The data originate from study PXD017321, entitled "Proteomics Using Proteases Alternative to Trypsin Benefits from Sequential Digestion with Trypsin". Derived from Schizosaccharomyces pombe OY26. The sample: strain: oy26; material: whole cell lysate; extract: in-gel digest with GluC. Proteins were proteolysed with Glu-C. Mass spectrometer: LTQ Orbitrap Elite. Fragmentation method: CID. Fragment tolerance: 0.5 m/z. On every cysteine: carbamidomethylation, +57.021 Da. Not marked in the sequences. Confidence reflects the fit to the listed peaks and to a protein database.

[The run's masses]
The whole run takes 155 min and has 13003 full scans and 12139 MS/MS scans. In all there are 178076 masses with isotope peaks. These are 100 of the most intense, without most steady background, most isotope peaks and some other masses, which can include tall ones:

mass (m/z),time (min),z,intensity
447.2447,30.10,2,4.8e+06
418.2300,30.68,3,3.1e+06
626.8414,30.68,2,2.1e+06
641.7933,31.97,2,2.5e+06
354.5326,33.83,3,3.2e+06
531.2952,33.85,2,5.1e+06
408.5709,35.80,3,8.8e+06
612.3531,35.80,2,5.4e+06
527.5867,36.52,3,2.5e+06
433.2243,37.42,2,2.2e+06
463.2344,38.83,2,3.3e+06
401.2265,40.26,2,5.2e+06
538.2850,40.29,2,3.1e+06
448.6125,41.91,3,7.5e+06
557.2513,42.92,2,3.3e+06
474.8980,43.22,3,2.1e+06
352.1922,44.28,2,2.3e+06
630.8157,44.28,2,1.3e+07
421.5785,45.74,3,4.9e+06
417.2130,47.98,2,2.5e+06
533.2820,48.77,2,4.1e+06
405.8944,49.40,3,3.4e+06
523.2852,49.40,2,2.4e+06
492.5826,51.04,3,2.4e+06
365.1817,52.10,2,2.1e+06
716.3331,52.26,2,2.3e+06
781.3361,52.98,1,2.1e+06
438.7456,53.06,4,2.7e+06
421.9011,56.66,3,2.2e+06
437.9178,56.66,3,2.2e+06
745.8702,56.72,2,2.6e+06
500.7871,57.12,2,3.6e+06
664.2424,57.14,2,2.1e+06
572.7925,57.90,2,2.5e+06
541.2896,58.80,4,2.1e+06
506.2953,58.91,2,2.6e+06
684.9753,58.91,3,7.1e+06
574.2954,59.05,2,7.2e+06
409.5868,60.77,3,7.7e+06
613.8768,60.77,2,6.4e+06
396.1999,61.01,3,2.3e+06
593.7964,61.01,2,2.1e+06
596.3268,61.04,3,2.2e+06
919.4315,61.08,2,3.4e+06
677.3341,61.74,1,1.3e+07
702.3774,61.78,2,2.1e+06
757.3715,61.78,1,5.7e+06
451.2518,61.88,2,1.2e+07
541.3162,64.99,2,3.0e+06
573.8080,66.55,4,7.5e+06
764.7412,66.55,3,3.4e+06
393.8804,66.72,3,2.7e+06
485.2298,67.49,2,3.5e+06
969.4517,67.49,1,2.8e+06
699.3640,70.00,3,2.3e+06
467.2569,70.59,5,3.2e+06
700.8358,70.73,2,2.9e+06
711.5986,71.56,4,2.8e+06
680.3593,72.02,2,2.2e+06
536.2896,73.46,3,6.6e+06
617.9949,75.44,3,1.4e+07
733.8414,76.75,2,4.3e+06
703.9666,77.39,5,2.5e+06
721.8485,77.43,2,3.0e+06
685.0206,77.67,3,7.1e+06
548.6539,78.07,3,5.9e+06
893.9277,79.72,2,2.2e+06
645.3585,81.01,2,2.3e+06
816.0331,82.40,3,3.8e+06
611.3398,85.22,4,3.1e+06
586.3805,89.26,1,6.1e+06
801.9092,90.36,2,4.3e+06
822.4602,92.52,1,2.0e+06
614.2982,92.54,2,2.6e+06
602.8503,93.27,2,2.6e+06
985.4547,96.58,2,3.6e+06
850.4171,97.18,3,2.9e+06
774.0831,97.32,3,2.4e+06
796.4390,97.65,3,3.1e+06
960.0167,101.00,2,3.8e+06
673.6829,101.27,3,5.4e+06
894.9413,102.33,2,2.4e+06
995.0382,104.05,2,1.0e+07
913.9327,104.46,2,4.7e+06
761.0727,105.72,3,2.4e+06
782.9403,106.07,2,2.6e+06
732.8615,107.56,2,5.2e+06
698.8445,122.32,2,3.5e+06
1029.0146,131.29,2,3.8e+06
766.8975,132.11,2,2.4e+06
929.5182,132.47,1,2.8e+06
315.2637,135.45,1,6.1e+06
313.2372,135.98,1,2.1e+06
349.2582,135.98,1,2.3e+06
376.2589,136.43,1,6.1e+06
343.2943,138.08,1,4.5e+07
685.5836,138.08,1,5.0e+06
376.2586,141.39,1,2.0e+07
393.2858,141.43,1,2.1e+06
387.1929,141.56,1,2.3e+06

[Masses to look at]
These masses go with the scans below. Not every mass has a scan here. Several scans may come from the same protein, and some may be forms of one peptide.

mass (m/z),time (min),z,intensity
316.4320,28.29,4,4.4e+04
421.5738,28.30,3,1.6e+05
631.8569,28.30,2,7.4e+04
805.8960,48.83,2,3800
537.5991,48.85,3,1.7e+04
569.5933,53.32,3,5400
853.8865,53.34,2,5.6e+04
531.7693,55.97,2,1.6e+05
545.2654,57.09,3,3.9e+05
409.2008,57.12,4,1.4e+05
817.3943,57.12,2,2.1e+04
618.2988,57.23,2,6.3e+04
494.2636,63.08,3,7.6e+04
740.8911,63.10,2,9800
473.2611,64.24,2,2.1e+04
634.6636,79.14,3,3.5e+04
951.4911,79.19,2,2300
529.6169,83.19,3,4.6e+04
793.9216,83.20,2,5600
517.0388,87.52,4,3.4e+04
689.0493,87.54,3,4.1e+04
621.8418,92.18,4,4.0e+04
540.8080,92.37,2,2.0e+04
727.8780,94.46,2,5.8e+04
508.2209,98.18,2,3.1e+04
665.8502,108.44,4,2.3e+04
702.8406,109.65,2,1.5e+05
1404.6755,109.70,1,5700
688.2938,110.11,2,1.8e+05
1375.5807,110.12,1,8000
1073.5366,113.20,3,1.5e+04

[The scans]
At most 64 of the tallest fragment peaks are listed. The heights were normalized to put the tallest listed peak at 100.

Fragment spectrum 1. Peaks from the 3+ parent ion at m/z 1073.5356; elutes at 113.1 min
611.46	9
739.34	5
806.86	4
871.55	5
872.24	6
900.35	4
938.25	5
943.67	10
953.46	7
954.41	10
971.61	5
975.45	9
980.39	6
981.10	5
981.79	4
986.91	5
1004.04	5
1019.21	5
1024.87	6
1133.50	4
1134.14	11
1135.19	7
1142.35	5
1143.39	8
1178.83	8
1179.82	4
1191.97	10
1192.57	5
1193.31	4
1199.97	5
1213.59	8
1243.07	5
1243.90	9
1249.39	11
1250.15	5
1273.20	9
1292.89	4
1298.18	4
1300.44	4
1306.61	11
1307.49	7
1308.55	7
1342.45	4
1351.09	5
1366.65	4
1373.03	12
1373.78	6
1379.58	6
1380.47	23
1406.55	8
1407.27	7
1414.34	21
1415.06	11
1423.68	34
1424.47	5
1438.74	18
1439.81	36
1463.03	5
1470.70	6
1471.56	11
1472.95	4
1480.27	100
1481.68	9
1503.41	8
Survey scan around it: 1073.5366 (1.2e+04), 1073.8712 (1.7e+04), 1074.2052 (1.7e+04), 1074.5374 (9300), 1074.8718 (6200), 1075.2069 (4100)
Best hit: TIKPPMNGNPYGPNPSDFLSRVNNFSIIE (90%)
Labelled peaks:
1423.68,b26++
1414.34,b26-H2O++
1438.74,y12 or y26++
1306.61,b24++
1249.39,b23++
1191.97,b22++
1481.68,b14
975.45,y17++
1213.59,b11
953.46,b9

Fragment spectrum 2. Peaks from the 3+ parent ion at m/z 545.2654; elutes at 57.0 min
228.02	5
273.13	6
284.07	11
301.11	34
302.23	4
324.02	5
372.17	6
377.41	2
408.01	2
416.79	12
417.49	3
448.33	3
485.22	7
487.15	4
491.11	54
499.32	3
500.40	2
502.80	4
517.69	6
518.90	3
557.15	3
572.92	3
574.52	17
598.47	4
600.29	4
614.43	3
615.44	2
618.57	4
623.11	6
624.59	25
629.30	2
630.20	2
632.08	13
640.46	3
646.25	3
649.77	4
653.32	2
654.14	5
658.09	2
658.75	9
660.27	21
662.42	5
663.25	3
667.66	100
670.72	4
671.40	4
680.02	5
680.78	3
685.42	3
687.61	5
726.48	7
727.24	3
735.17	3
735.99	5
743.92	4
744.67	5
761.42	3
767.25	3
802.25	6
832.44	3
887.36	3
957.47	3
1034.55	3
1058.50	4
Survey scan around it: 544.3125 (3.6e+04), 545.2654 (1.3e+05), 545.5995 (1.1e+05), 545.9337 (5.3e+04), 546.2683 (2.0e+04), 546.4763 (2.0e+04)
Best hit: YHADLSDADRITKE (99%)
Labelled peaks:
667.66,y12++
491.11,y13+++
301.11,b2
574.52,y10++
632.08,y11++
416.79,y7++
284.07,b2-NH3
658.75,y12-H2O++ or y12-NH3++
802.25,b7
372.17,b3
273.13,a2
743.92,b13++
600.29,b5
487.15,b4
761.42,y6
646.25,y5
832.44,y7
1034.55,y9

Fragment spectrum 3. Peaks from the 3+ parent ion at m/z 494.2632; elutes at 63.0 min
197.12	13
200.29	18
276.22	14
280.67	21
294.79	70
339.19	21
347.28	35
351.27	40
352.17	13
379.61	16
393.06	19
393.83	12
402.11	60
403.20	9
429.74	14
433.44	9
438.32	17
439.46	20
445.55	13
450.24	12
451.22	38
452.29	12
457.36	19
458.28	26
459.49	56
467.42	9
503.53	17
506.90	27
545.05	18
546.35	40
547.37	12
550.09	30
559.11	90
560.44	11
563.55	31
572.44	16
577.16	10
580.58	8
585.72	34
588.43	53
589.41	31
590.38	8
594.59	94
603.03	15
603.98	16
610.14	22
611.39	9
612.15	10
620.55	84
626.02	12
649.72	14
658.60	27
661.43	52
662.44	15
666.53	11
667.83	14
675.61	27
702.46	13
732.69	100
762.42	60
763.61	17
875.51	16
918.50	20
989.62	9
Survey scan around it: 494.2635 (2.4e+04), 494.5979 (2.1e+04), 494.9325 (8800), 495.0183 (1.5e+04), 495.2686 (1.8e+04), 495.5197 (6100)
Best hit: QLNLHLTDAQAKE (99%)
Labelled peaks:
594.59,b11-H2O++
620.55,y11++
762.42,y7
459.49,b8-H2O++
588.43,b5-H2O
661.43,y6
546.35,y5
347.28,y3
563.55,y10++
658.60,b12-H2O++
506.90,y9++
458.28,y4-NH3
339.19,b3-NH3
457.36,y4-H2O
763.61,y7 M+1
438.32,y8++
875.51,y8
662.44,y6 M+1
276.22,y2
547.37,y5 M+1

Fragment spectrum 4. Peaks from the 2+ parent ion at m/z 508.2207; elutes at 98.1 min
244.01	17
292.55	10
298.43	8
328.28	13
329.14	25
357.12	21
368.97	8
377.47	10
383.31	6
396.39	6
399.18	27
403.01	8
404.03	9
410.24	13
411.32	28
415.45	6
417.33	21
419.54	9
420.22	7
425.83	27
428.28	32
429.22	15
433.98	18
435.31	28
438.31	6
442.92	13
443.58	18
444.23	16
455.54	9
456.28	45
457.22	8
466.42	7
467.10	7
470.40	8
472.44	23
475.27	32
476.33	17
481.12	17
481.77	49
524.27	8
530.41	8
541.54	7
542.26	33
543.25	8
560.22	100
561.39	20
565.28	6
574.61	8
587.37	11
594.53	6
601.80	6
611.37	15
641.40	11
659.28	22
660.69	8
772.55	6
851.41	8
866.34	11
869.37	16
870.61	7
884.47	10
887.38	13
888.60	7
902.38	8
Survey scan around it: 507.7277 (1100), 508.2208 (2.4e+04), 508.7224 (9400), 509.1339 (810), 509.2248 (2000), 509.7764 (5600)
Best hit: unidentified

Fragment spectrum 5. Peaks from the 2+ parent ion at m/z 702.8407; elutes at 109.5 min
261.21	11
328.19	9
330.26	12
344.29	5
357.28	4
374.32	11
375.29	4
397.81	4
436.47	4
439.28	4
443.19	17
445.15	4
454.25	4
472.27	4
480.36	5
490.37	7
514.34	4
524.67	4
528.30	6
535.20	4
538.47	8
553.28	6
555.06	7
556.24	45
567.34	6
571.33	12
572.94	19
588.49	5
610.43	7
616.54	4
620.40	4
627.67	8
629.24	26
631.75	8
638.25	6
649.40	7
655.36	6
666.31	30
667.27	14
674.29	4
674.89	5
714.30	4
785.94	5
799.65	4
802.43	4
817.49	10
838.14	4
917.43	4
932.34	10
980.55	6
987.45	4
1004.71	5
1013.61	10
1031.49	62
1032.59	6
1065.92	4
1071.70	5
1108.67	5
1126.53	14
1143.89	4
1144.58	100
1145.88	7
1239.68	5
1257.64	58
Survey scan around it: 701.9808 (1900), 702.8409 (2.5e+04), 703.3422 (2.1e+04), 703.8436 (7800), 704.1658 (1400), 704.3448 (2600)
Best hit: LSTADDVDDVLLE (99%)
Labelled peaks:
1144.58,b11
1031.49,b10
1257.64,b12
1126.53,b11-H2O
571.33,y5-NH3
261.21,y2
374.32,y3
817.49,b8
932.34,b9
1013.61,b10-H2O
1239.68,b12-H2O
588.49,y5
357.28,y3-NH3
802.43,y7
917.43,y8

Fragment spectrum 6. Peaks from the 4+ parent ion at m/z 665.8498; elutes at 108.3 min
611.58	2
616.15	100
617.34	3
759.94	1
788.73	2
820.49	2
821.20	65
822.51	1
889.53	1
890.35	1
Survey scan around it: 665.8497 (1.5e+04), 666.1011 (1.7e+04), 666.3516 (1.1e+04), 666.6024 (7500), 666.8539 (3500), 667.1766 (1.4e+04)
Best hit: AEPSDVNAVDYIIQSAKDKVQKLE (60%)
Labelled peaks:
616.15,y5
821.20,y22+++
617.34,y5 M+1
788.73,y21+++

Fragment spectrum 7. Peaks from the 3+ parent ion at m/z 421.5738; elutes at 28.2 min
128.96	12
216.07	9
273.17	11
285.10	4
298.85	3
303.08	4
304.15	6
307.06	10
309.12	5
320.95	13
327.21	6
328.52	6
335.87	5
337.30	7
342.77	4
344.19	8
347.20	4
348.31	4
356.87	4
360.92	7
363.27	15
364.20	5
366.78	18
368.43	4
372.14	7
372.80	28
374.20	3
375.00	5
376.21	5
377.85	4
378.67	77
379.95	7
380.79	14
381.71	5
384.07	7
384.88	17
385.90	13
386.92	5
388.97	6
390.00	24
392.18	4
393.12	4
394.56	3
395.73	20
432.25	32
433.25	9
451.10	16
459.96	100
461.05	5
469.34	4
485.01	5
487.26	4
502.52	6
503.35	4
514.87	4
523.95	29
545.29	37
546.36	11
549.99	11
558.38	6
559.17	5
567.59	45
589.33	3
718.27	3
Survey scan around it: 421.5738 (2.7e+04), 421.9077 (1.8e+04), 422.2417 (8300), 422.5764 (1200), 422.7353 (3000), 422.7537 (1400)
Best hit: [Acetyl]-SSKSASKLKRE (99%)
Labelled peaks:
459.96,y8++
378.67,y10+++
567.59,y10++
545.29,y4
432.25,y3 or b4
523.95,y9++
380.79,y6++
546.36,y4 M+1
273.17,y4++
307.06,y8+++
337.30,y5++
327.21,b3-H2O
304.15,y2
718.27,b7

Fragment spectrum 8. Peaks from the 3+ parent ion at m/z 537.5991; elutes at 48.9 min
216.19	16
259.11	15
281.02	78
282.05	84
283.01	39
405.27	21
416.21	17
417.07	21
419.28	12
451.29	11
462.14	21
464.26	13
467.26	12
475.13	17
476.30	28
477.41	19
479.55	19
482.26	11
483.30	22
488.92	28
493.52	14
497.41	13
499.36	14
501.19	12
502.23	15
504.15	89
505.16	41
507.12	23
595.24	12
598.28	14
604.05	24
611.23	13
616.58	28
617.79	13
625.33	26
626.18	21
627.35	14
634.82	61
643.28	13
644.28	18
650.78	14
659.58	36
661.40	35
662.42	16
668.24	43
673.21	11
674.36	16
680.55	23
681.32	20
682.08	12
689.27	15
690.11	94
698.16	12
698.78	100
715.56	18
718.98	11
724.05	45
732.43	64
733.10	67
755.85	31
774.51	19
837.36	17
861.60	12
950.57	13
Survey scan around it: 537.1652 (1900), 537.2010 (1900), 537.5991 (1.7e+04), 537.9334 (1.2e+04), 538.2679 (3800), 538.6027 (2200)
Best hit: TNQMKAYLKQQEE (99%)
Labelled peaks:
698.78,y11++
504.15,y12+++
732.43,b12++
634.82,y10++
668.24,b11++
661.40,y5
755.85,y12++
604.05,b10++
405.27,y3
774.51,y6
644.28,y5-NH3
475.13,b4
837.36,b7
674.36,b6
662.42,y5 M+1
216.19,b2
259.11,y2-H2O
643.28,y5-H2O
950.57,b8
419.28,b7++

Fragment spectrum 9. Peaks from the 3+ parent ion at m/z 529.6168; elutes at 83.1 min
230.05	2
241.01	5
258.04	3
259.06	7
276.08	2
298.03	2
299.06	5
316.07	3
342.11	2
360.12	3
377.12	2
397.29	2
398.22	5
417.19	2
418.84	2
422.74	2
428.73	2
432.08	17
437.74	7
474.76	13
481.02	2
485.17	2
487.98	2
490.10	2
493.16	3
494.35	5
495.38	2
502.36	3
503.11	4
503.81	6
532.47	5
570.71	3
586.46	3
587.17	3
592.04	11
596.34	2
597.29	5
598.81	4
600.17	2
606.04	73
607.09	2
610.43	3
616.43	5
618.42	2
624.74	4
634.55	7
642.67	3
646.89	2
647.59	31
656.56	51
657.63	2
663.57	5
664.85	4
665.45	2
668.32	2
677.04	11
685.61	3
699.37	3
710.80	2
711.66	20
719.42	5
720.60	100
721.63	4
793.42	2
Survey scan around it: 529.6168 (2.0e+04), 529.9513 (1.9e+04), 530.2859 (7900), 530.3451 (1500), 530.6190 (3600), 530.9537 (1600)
Best hit: AKAAMILHGLGFTQE (99%)
Labelled peaks:
720.60,b14++
606.04,b12++
656.56,b13++
647.59,b13-H2O++
711.66,b14-H2O++
432.08,b13-H2O+++
474.76,b14-H2O+++
586.46,b6
699.37,b7
377.12,y3
276.08,y2

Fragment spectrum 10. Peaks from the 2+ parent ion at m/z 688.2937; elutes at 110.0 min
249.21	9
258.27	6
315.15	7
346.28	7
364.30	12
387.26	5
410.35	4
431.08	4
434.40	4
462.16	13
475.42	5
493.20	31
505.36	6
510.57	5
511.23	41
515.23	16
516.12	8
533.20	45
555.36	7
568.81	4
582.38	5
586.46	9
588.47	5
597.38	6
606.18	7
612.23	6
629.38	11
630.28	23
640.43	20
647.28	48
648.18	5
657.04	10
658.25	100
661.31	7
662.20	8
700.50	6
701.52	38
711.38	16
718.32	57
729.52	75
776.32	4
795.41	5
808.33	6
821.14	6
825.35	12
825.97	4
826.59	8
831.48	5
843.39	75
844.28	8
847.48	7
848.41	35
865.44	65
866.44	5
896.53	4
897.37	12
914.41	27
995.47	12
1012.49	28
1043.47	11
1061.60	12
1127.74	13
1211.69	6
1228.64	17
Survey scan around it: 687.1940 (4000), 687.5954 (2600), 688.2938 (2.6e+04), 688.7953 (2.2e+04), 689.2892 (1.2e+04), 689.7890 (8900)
Best hit: GEQFANAFFDTE (99%)
Labelled peaks:
658.25,y5
729.52,y6
843.39,y7
865.44,b8
718.32,b7
647.28,b6
533.20,b5
511.23,y4
848.41,b8-NH3
493.20,y4-H2O
1012.49,b9
914.41,y8
630.28,b6-NH3
640.43,y5-H2O
1228.64,b11
515.23,b5-H2O
711.38,y6-H2O
462.16,b4
1127.74,b10
825.35,y7-H2O
1061.60,y9
995.47,b9-NH3
897.37,y8-NH3
364.30,y3
629.38,b6-H2O
1043.47,y9-H2O
249.21,y2
844.28,y7 M+1
847.48,b8-H2O
346.28,y3-H2O
315.15,b3
505.36,a5
700.50,b7-H2O
648.18,b6 M+1
866.44,b8 M+1
896.53,y8-H2O

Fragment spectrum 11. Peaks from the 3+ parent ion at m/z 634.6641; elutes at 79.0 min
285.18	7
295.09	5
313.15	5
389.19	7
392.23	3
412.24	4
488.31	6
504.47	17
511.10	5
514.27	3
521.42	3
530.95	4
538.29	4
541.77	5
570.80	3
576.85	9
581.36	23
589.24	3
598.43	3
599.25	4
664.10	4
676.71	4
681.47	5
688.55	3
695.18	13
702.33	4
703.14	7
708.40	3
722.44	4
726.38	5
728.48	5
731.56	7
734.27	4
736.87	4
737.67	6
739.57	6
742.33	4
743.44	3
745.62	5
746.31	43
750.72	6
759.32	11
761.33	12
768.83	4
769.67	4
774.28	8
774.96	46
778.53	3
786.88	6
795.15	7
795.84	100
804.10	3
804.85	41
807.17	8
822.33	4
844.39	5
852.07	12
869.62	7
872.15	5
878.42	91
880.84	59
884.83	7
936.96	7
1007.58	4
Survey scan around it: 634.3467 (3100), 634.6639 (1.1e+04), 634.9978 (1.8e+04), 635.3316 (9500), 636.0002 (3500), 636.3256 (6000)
Best hit: AAGLVEKPEPPRQFSFE (99%)
Labelled peaks:
795.84,y13++
878.42,b16++
880.84,y15++
746.31,y12++
804.85,b15++
581.36,y15-H2O+++
504.47,y8++
761.33,b14++
852.07,y14++
313.15,b4
681.47,y11++
1007.58,y8
412.24,b5

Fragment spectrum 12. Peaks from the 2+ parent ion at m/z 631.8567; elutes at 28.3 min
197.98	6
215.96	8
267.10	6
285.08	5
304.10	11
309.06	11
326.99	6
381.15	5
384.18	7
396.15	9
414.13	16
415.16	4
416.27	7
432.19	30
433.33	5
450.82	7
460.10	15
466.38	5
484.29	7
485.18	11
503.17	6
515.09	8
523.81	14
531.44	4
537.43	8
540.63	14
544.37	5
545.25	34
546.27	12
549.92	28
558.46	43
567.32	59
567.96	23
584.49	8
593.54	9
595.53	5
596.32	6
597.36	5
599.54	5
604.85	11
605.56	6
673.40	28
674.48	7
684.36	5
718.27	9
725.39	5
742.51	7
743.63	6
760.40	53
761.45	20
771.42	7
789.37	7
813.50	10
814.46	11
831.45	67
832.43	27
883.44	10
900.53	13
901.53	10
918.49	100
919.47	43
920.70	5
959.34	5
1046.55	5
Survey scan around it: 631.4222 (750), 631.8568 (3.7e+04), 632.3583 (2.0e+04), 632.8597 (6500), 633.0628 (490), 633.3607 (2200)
Same neutral mass as scan 7, in a different charge state and at about the same time. The peaks in common include scan 7's b7, y2, y4, y9++ and y10++.
Best hit: [Acetyl]-SSKSASKLKRE (99%)
Labelled peaks:
918.49,y8
831.45,y7
567.32,y10++
760.40,y6
919.47,y8 M+1
558.46,b10++ or y10-H2O++
545.25,y4
432.19,y3 or b4
673.40,y5
832.43,y7 M+1
761.45,y6 M+1
414.13,b4-H2O
523.81,y9++
900.53,y8-H2O
546.27,y4 M+1
304.10,y2
814.46,y7-NH3 or b8-NH3
485.18,b5-H2O
813.50,y7-H2O or b8-H2O
718.27,b7
674.48,y5 M+1
503.17,b5
1046.55,y9

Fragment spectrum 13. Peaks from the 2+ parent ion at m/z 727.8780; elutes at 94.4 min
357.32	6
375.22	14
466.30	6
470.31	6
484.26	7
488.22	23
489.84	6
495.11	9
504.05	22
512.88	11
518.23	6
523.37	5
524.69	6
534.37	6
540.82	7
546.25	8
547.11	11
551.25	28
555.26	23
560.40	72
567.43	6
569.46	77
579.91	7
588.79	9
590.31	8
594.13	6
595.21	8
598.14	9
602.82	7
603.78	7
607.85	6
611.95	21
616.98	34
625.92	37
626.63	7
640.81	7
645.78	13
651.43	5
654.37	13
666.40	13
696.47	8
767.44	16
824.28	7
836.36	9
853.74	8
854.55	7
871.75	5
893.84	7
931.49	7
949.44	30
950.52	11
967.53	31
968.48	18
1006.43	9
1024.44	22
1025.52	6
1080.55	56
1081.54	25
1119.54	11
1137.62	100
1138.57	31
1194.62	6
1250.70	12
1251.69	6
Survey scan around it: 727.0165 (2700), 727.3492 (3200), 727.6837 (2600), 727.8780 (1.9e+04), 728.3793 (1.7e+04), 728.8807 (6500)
Best hit: AGATHIDTSILGIGE (99%)
Labelled peaks:
1137.62,b12
569.46,b12++
1080.55,b11
625.92,b13++
967.53,b10
1138.57,b12 M+1
949.44,b10-H2O
551.25,b6
1081.54,b11 M+1
488.22,y5
968.48,b10 M+1
767.44,b8
375.22,y4
654.37,b14++
666.40,b7
1250.70,b13
950.52,b10-H2O M+1
1119.54,b12-H2O
836.36,b9-H2O
1251.69,b13 M+1
470.31,y5-H2O
523.37,a6

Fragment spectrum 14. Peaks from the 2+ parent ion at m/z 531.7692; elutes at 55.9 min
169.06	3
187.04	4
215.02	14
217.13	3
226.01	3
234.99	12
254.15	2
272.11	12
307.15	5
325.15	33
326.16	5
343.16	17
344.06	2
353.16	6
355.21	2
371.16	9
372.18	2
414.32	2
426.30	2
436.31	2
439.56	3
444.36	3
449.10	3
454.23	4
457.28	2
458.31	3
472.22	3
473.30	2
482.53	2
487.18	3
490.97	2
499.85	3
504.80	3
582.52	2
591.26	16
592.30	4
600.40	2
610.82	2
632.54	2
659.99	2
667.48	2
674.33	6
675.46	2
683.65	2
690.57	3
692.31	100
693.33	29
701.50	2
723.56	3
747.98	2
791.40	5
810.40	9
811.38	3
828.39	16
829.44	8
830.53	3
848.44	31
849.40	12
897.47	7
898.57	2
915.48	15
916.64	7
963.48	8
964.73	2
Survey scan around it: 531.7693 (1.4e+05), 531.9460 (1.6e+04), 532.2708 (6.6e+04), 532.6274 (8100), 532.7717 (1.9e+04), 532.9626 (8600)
Best hit: VDGVTKDLSE (99%)
Labelled peaks:
692.31,y6
848.44,y8
693.33,y6 M+1
343.16,a4
591.26,y5
828.39,b8
915.48,b9
215.02,b2
272.11,b3
234.99,y2
849.40,y8 M+1
371.16,b4
810.40,b8-H2O
963.48,y9
829.44,b8 M+1
897.47,b9-H2O
916.64,b9 M+1
674.33,y6-H2O
353.16,b4-H2O
791.40,y7
592.30,y5 M+1
187.04,a2
454.23,b5-H2O
472.22,b5
217.13,y2-H2O
675.46,y6-H2O M+1
600.40,b6
372.18,b4 M+1

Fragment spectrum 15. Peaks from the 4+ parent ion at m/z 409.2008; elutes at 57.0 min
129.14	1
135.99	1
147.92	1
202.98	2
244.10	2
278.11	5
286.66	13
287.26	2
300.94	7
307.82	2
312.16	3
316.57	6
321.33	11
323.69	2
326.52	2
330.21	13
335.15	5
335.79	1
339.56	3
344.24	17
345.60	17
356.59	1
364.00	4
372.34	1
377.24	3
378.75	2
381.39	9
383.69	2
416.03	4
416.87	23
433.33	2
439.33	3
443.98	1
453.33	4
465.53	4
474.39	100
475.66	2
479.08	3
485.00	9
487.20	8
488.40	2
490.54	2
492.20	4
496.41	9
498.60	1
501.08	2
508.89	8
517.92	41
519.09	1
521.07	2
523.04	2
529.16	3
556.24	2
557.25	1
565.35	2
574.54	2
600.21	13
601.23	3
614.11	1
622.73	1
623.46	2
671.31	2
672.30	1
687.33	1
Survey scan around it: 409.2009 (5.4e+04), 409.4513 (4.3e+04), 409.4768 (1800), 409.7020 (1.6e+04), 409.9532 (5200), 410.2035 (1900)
The same neutral mass as scan 2, in a different charge state and at about the same time. The peaks in common include scan 2's b4, b5, y7++ and y10++.
Best hit: YHADLSDADRITKE (99%)
Labelled peaks:
474.39,y8++
517.92,y9++
416.87,y7++
345.60,y9+++
344.24,b6++ or a3
600.21,b5
381.39,y6++
496.41,b13+++
487.20,b4
508.89,y9-H2O++
601.23,b5 M+1
377.24,y3
574.54,y10++
488.40,b4 M+1

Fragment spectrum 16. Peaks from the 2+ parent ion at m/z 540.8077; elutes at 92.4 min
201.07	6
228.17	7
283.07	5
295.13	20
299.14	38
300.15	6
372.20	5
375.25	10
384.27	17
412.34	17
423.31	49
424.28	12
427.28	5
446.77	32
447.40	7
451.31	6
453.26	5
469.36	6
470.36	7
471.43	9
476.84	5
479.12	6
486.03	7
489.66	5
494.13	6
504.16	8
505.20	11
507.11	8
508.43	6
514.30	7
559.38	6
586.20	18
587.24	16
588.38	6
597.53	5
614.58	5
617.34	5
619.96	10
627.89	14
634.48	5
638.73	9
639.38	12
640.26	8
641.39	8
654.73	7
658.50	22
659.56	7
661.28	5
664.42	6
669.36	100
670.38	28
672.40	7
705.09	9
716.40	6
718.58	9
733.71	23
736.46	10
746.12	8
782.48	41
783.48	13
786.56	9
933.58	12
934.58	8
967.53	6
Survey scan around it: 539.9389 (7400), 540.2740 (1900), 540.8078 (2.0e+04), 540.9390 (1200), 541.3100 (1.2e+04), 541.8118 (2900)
Best hit: LGQIFVKFE (99%)
Labelled peaks:
669.36,y5
423.31,y3
782.48,y6
299.14,b3
446.77,y7-H2O++
670.38,y5 M+1
658.50,b6
295.13,y2
384.27,a4
412.34,b4
783.48,y6 M+1
933.58,b8
424.28,y3 M+1
786.56,b7
641.39,b6-NH3
934.58,b8 M+1
659.56,b6 M+1
559.38,b5
967.53,y8

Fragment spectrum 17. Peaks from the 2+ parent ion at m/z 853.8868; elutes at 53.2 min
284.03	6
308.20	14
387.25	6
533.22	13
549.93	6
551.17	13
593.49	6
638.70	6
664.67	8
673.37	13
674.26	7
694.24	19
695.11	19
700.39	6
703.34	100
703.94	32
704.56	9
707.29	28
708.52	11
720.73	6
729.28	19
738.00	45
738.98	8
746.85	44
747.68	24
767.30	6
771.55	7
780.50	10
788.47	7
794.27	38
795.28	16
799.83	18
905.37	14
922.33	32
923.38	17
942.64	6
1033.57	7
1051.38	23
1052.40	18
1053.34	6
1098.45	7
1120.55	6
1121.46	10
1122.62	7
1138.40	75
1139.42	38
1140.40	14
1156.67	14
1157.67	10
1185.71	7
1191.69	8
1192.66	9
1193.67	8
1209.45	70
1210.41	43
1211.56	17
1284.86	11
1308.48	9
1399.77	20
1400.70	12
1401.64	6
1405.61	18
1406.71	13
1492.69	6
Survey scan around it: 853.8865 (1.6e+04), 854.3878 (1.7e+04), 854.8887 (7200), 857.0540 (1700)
Best hit: LTSPVASEQSRQDCE (99%)
Labelled peaks:
703.34,y12++
1138.40,y9
1209.45,y10
738.00,y13-H2O++
746.85,y13++
1210.41,y10 M+1
1139.42,y9 M+1
794.27,y6
922.33,y7
707.29,y5
1051.38,y8
1399.77,b13
694.24,y12-H2O++
1052.40,y8 M+1
1405.61,y12
923.38,y7 M+1
795.28,y6 M+1
905.37,y7-NH3
1156.67,b11
308.20,y2
1406.71,y12 M+1
551.17,y4
533.22,y4-H2O
1400.70,b13 M+1
780.50,b14++
1121.46,y9-NH3
1157.67,b11 M+1
1308.48,y11
788.47,y14-H2O++
1122.62,y9-NH3 M+1
767.30,b8-H2O
284.03,b3-H2O
700.39,b13++
1492.69,y13
1120.55,y9-H2O

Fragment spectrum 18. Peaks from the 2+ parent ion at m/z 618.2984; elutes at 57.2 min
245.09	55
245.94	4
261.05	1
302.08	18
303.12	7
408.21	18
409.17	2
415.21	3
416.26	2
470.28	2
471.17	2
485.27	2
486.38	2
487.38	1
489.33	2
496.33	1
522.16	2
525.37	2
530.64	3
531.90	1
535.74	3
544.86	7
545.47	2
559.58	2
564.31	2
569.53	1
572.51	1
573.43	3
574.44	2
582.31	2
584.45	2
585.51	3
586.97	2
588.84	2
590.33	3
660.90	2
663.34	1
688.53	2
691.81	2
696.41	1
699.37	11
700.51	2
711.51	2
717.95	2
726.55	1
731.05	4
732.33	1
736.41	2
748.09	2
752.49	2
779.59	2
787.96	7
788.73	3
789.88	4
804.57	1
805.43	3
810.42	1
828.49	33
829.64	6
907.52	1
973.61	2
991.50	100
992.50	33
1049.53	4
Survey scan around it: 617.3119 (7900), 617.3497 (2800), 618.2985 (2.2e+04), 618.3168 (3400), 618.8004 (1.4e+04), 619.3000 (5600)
Best hit: SVAARDVEYPE (99%)
Labelled peaks:
991.50,b9
245.09,y2
992.50,b9 M+1
828.49,b8
408.21,y3
699.37,b7
829.64,b8 M+1
1049.53,y9
485.27,b5
525.37,y9++
582.31,b6-H2O
700.51,b7 M+1
409.17,y3 M+1

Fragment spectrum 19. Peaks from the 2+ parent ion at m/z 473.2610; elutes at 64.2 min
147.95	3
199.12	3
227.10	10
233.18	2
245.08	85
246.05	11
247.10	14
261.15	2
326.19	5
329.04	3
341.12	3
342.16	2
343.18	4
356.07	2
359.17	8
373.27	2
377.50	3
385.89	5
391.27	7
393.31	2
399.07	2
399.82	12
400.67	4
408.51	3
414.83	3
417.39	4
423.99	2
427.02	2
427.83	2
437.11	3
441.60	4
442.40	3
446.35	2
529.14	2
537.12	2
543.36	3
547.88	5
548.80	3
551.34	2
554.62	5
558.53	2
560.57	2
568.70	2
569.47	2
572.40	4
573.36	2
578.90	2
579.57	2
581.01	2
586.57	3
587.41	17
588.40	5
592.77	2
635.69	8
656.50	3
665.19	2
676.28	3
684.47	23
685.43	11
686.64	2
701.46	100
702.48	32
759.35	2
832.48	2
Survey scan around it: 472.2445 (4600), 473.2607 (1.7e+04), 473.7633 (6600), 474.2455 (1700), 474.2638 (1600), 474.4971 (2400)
Best hit: IFRGLNPE (99%)
Labelled peaks:
701.46,b6
245.08,y2
702.48,b6 M+1
684.47,b6-NH3
587.41,b5
399.82,b7++
685.43,y6
227.10,y2-H2O
359.17,y3
588.40,b5 M+1
417.39,b3
233.18,a2
569.47,b5-H2O
832.48,y7
261.15,b2
446.35,a4

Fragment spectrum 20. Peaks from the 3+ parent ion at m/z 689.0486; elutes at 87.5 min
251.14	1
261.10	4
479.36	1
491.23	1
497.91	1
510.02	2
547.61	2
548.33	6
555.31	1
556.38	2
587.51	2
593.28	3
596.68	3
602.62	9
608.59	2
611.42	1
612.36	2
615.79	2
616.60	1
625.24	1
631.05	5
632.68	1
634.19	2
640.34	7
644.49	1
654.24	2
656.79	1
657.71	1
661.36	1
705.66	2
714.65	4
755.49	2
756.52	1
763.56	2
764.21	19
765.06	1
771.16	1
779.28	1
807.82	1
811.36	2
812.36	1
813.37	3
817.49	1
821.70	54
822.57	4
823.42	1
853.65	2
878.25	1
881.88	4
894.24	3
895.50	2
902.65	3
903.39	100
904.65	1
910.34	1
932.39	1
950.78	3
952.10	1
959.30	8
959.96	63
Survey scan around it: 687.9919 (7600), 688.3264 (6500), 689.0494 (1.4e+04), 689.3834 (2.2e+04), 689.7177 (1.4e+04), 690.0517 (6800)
Best hit: KKIQIAKALDNFGVDYIE (99%)
Labelled peaks:
903.39,b16++
959.96,b17++
821.70,b15++
764.21,b14++
602.62,b16+++
261.10,y2
714.65,b13++
950.78,b17-H2O++
705.66,b13-H2O++

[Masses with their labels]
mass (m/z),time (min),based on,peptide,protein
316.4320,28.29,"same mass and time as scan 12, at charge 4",[Acetyl]-SSKSASKLKRE,SPBC16H5.08c
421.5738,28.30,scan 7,[Acetyl]-SSKSASKLKRE,SPBC16H5.08c
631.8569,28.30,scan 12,[Acetyl]-SSKSASKLKRE,SPBC16H5.08c
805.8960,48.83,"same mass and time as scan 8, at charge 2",TNQMKAYLKQQEE,SPBC16H5.08c
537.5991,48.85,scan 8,TNQMKAYLKQQEE,SPBC16H5.08c
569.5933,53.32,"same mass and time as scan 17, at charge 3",LTSPVASEQSRQDCE,lys4
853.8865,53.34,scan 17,LTSPVASEQSRQDCE,lys4
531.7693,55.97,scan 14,VDGVTKDLSE,SPBC16H5.08c
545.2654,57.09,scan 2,YHADLSDADRITKE,lys4
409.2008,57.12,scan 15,YHADLSDADRITKE,lys4
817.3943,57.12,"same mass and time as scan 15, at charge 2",YHADLSDADRITKE,lys4
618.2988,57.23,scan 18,SVAARDVEYPE,SPBC16H5.08c
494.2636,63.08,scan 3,QLNLHLTDAQAKE,lys4
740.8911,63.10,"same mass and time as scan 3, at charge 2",QLNLHLTDAQAKE,lys4
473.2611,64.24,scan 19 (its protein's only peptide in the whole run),IFRGLNPE,end3 (rests on one peptide)
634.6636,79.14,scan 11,AAGLVEKPEPPRQFSFE,SPBC16H5.08c
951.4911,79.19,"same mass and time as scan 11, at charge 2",AAGLVEKPEPPRQFSFE,SPBC16H5.08c
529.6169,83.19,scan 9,AKAAMILHGLGFTQE,SPBC16H5.08c
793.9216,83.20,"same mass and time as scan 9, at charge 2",AKAAMILHGLGFTQE,SPBC16H5.08c
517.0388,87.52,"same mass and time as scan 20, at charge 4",KKIQIAKALDNFGVDYIE,lys4
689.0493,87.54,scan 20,KKIQIAKALDNFGVDYIE,lys4
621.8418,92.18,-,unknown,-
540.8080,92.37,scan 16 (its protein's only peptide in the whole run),LGQIFVKFE,rsd1 (rests on one peptide)
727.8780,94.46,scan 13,AGATHIDTSILGIGE,lys4
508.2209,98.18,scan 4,unknown,-
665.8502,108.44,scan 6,AEPSDVNAVDYIIQSAKDKVQKLE (uncertain),"SPBC16H5.08c, if the peptide is right"
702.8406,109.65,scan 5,LSTADDVDDVLLE,SPBC16H5.08c
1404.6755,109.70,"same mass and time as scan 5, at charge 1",LSTADDVDDVLLE,SPBC16H5.08c
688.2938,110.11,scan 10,GEQFANAFFDTE,lys4
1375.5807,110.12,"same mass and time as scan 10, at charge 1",GEQFANAFFDTE,lys4
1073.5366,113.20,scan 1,TIKPPMNGNPYGPNPSDFLSRVNNFSIIE,lys4

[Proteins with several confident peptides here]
- Scans 1, 2, 3, 10, 13, 15, 17 and 20: 7 peptides of Homocitrate synthase, mitochondrial (lys4, Q9Y823). These scans cover residues 11-39, 45-89, 242-256, 364-376 and 402-415 of its 418 residues.
- Scans 5, 7, 8, 9, 11, 12, 14 and 18: 7 peptides of Uncharacterized ABC transporter ATP-binding protein C16H5.08c (SPBC16H5.08c, O42943). These scans cover residues 2-12, 42-51, 120-130, 170-182, 198-212, 315-327 and 360-376 of its 618 residues. Scan 6 may belong here too.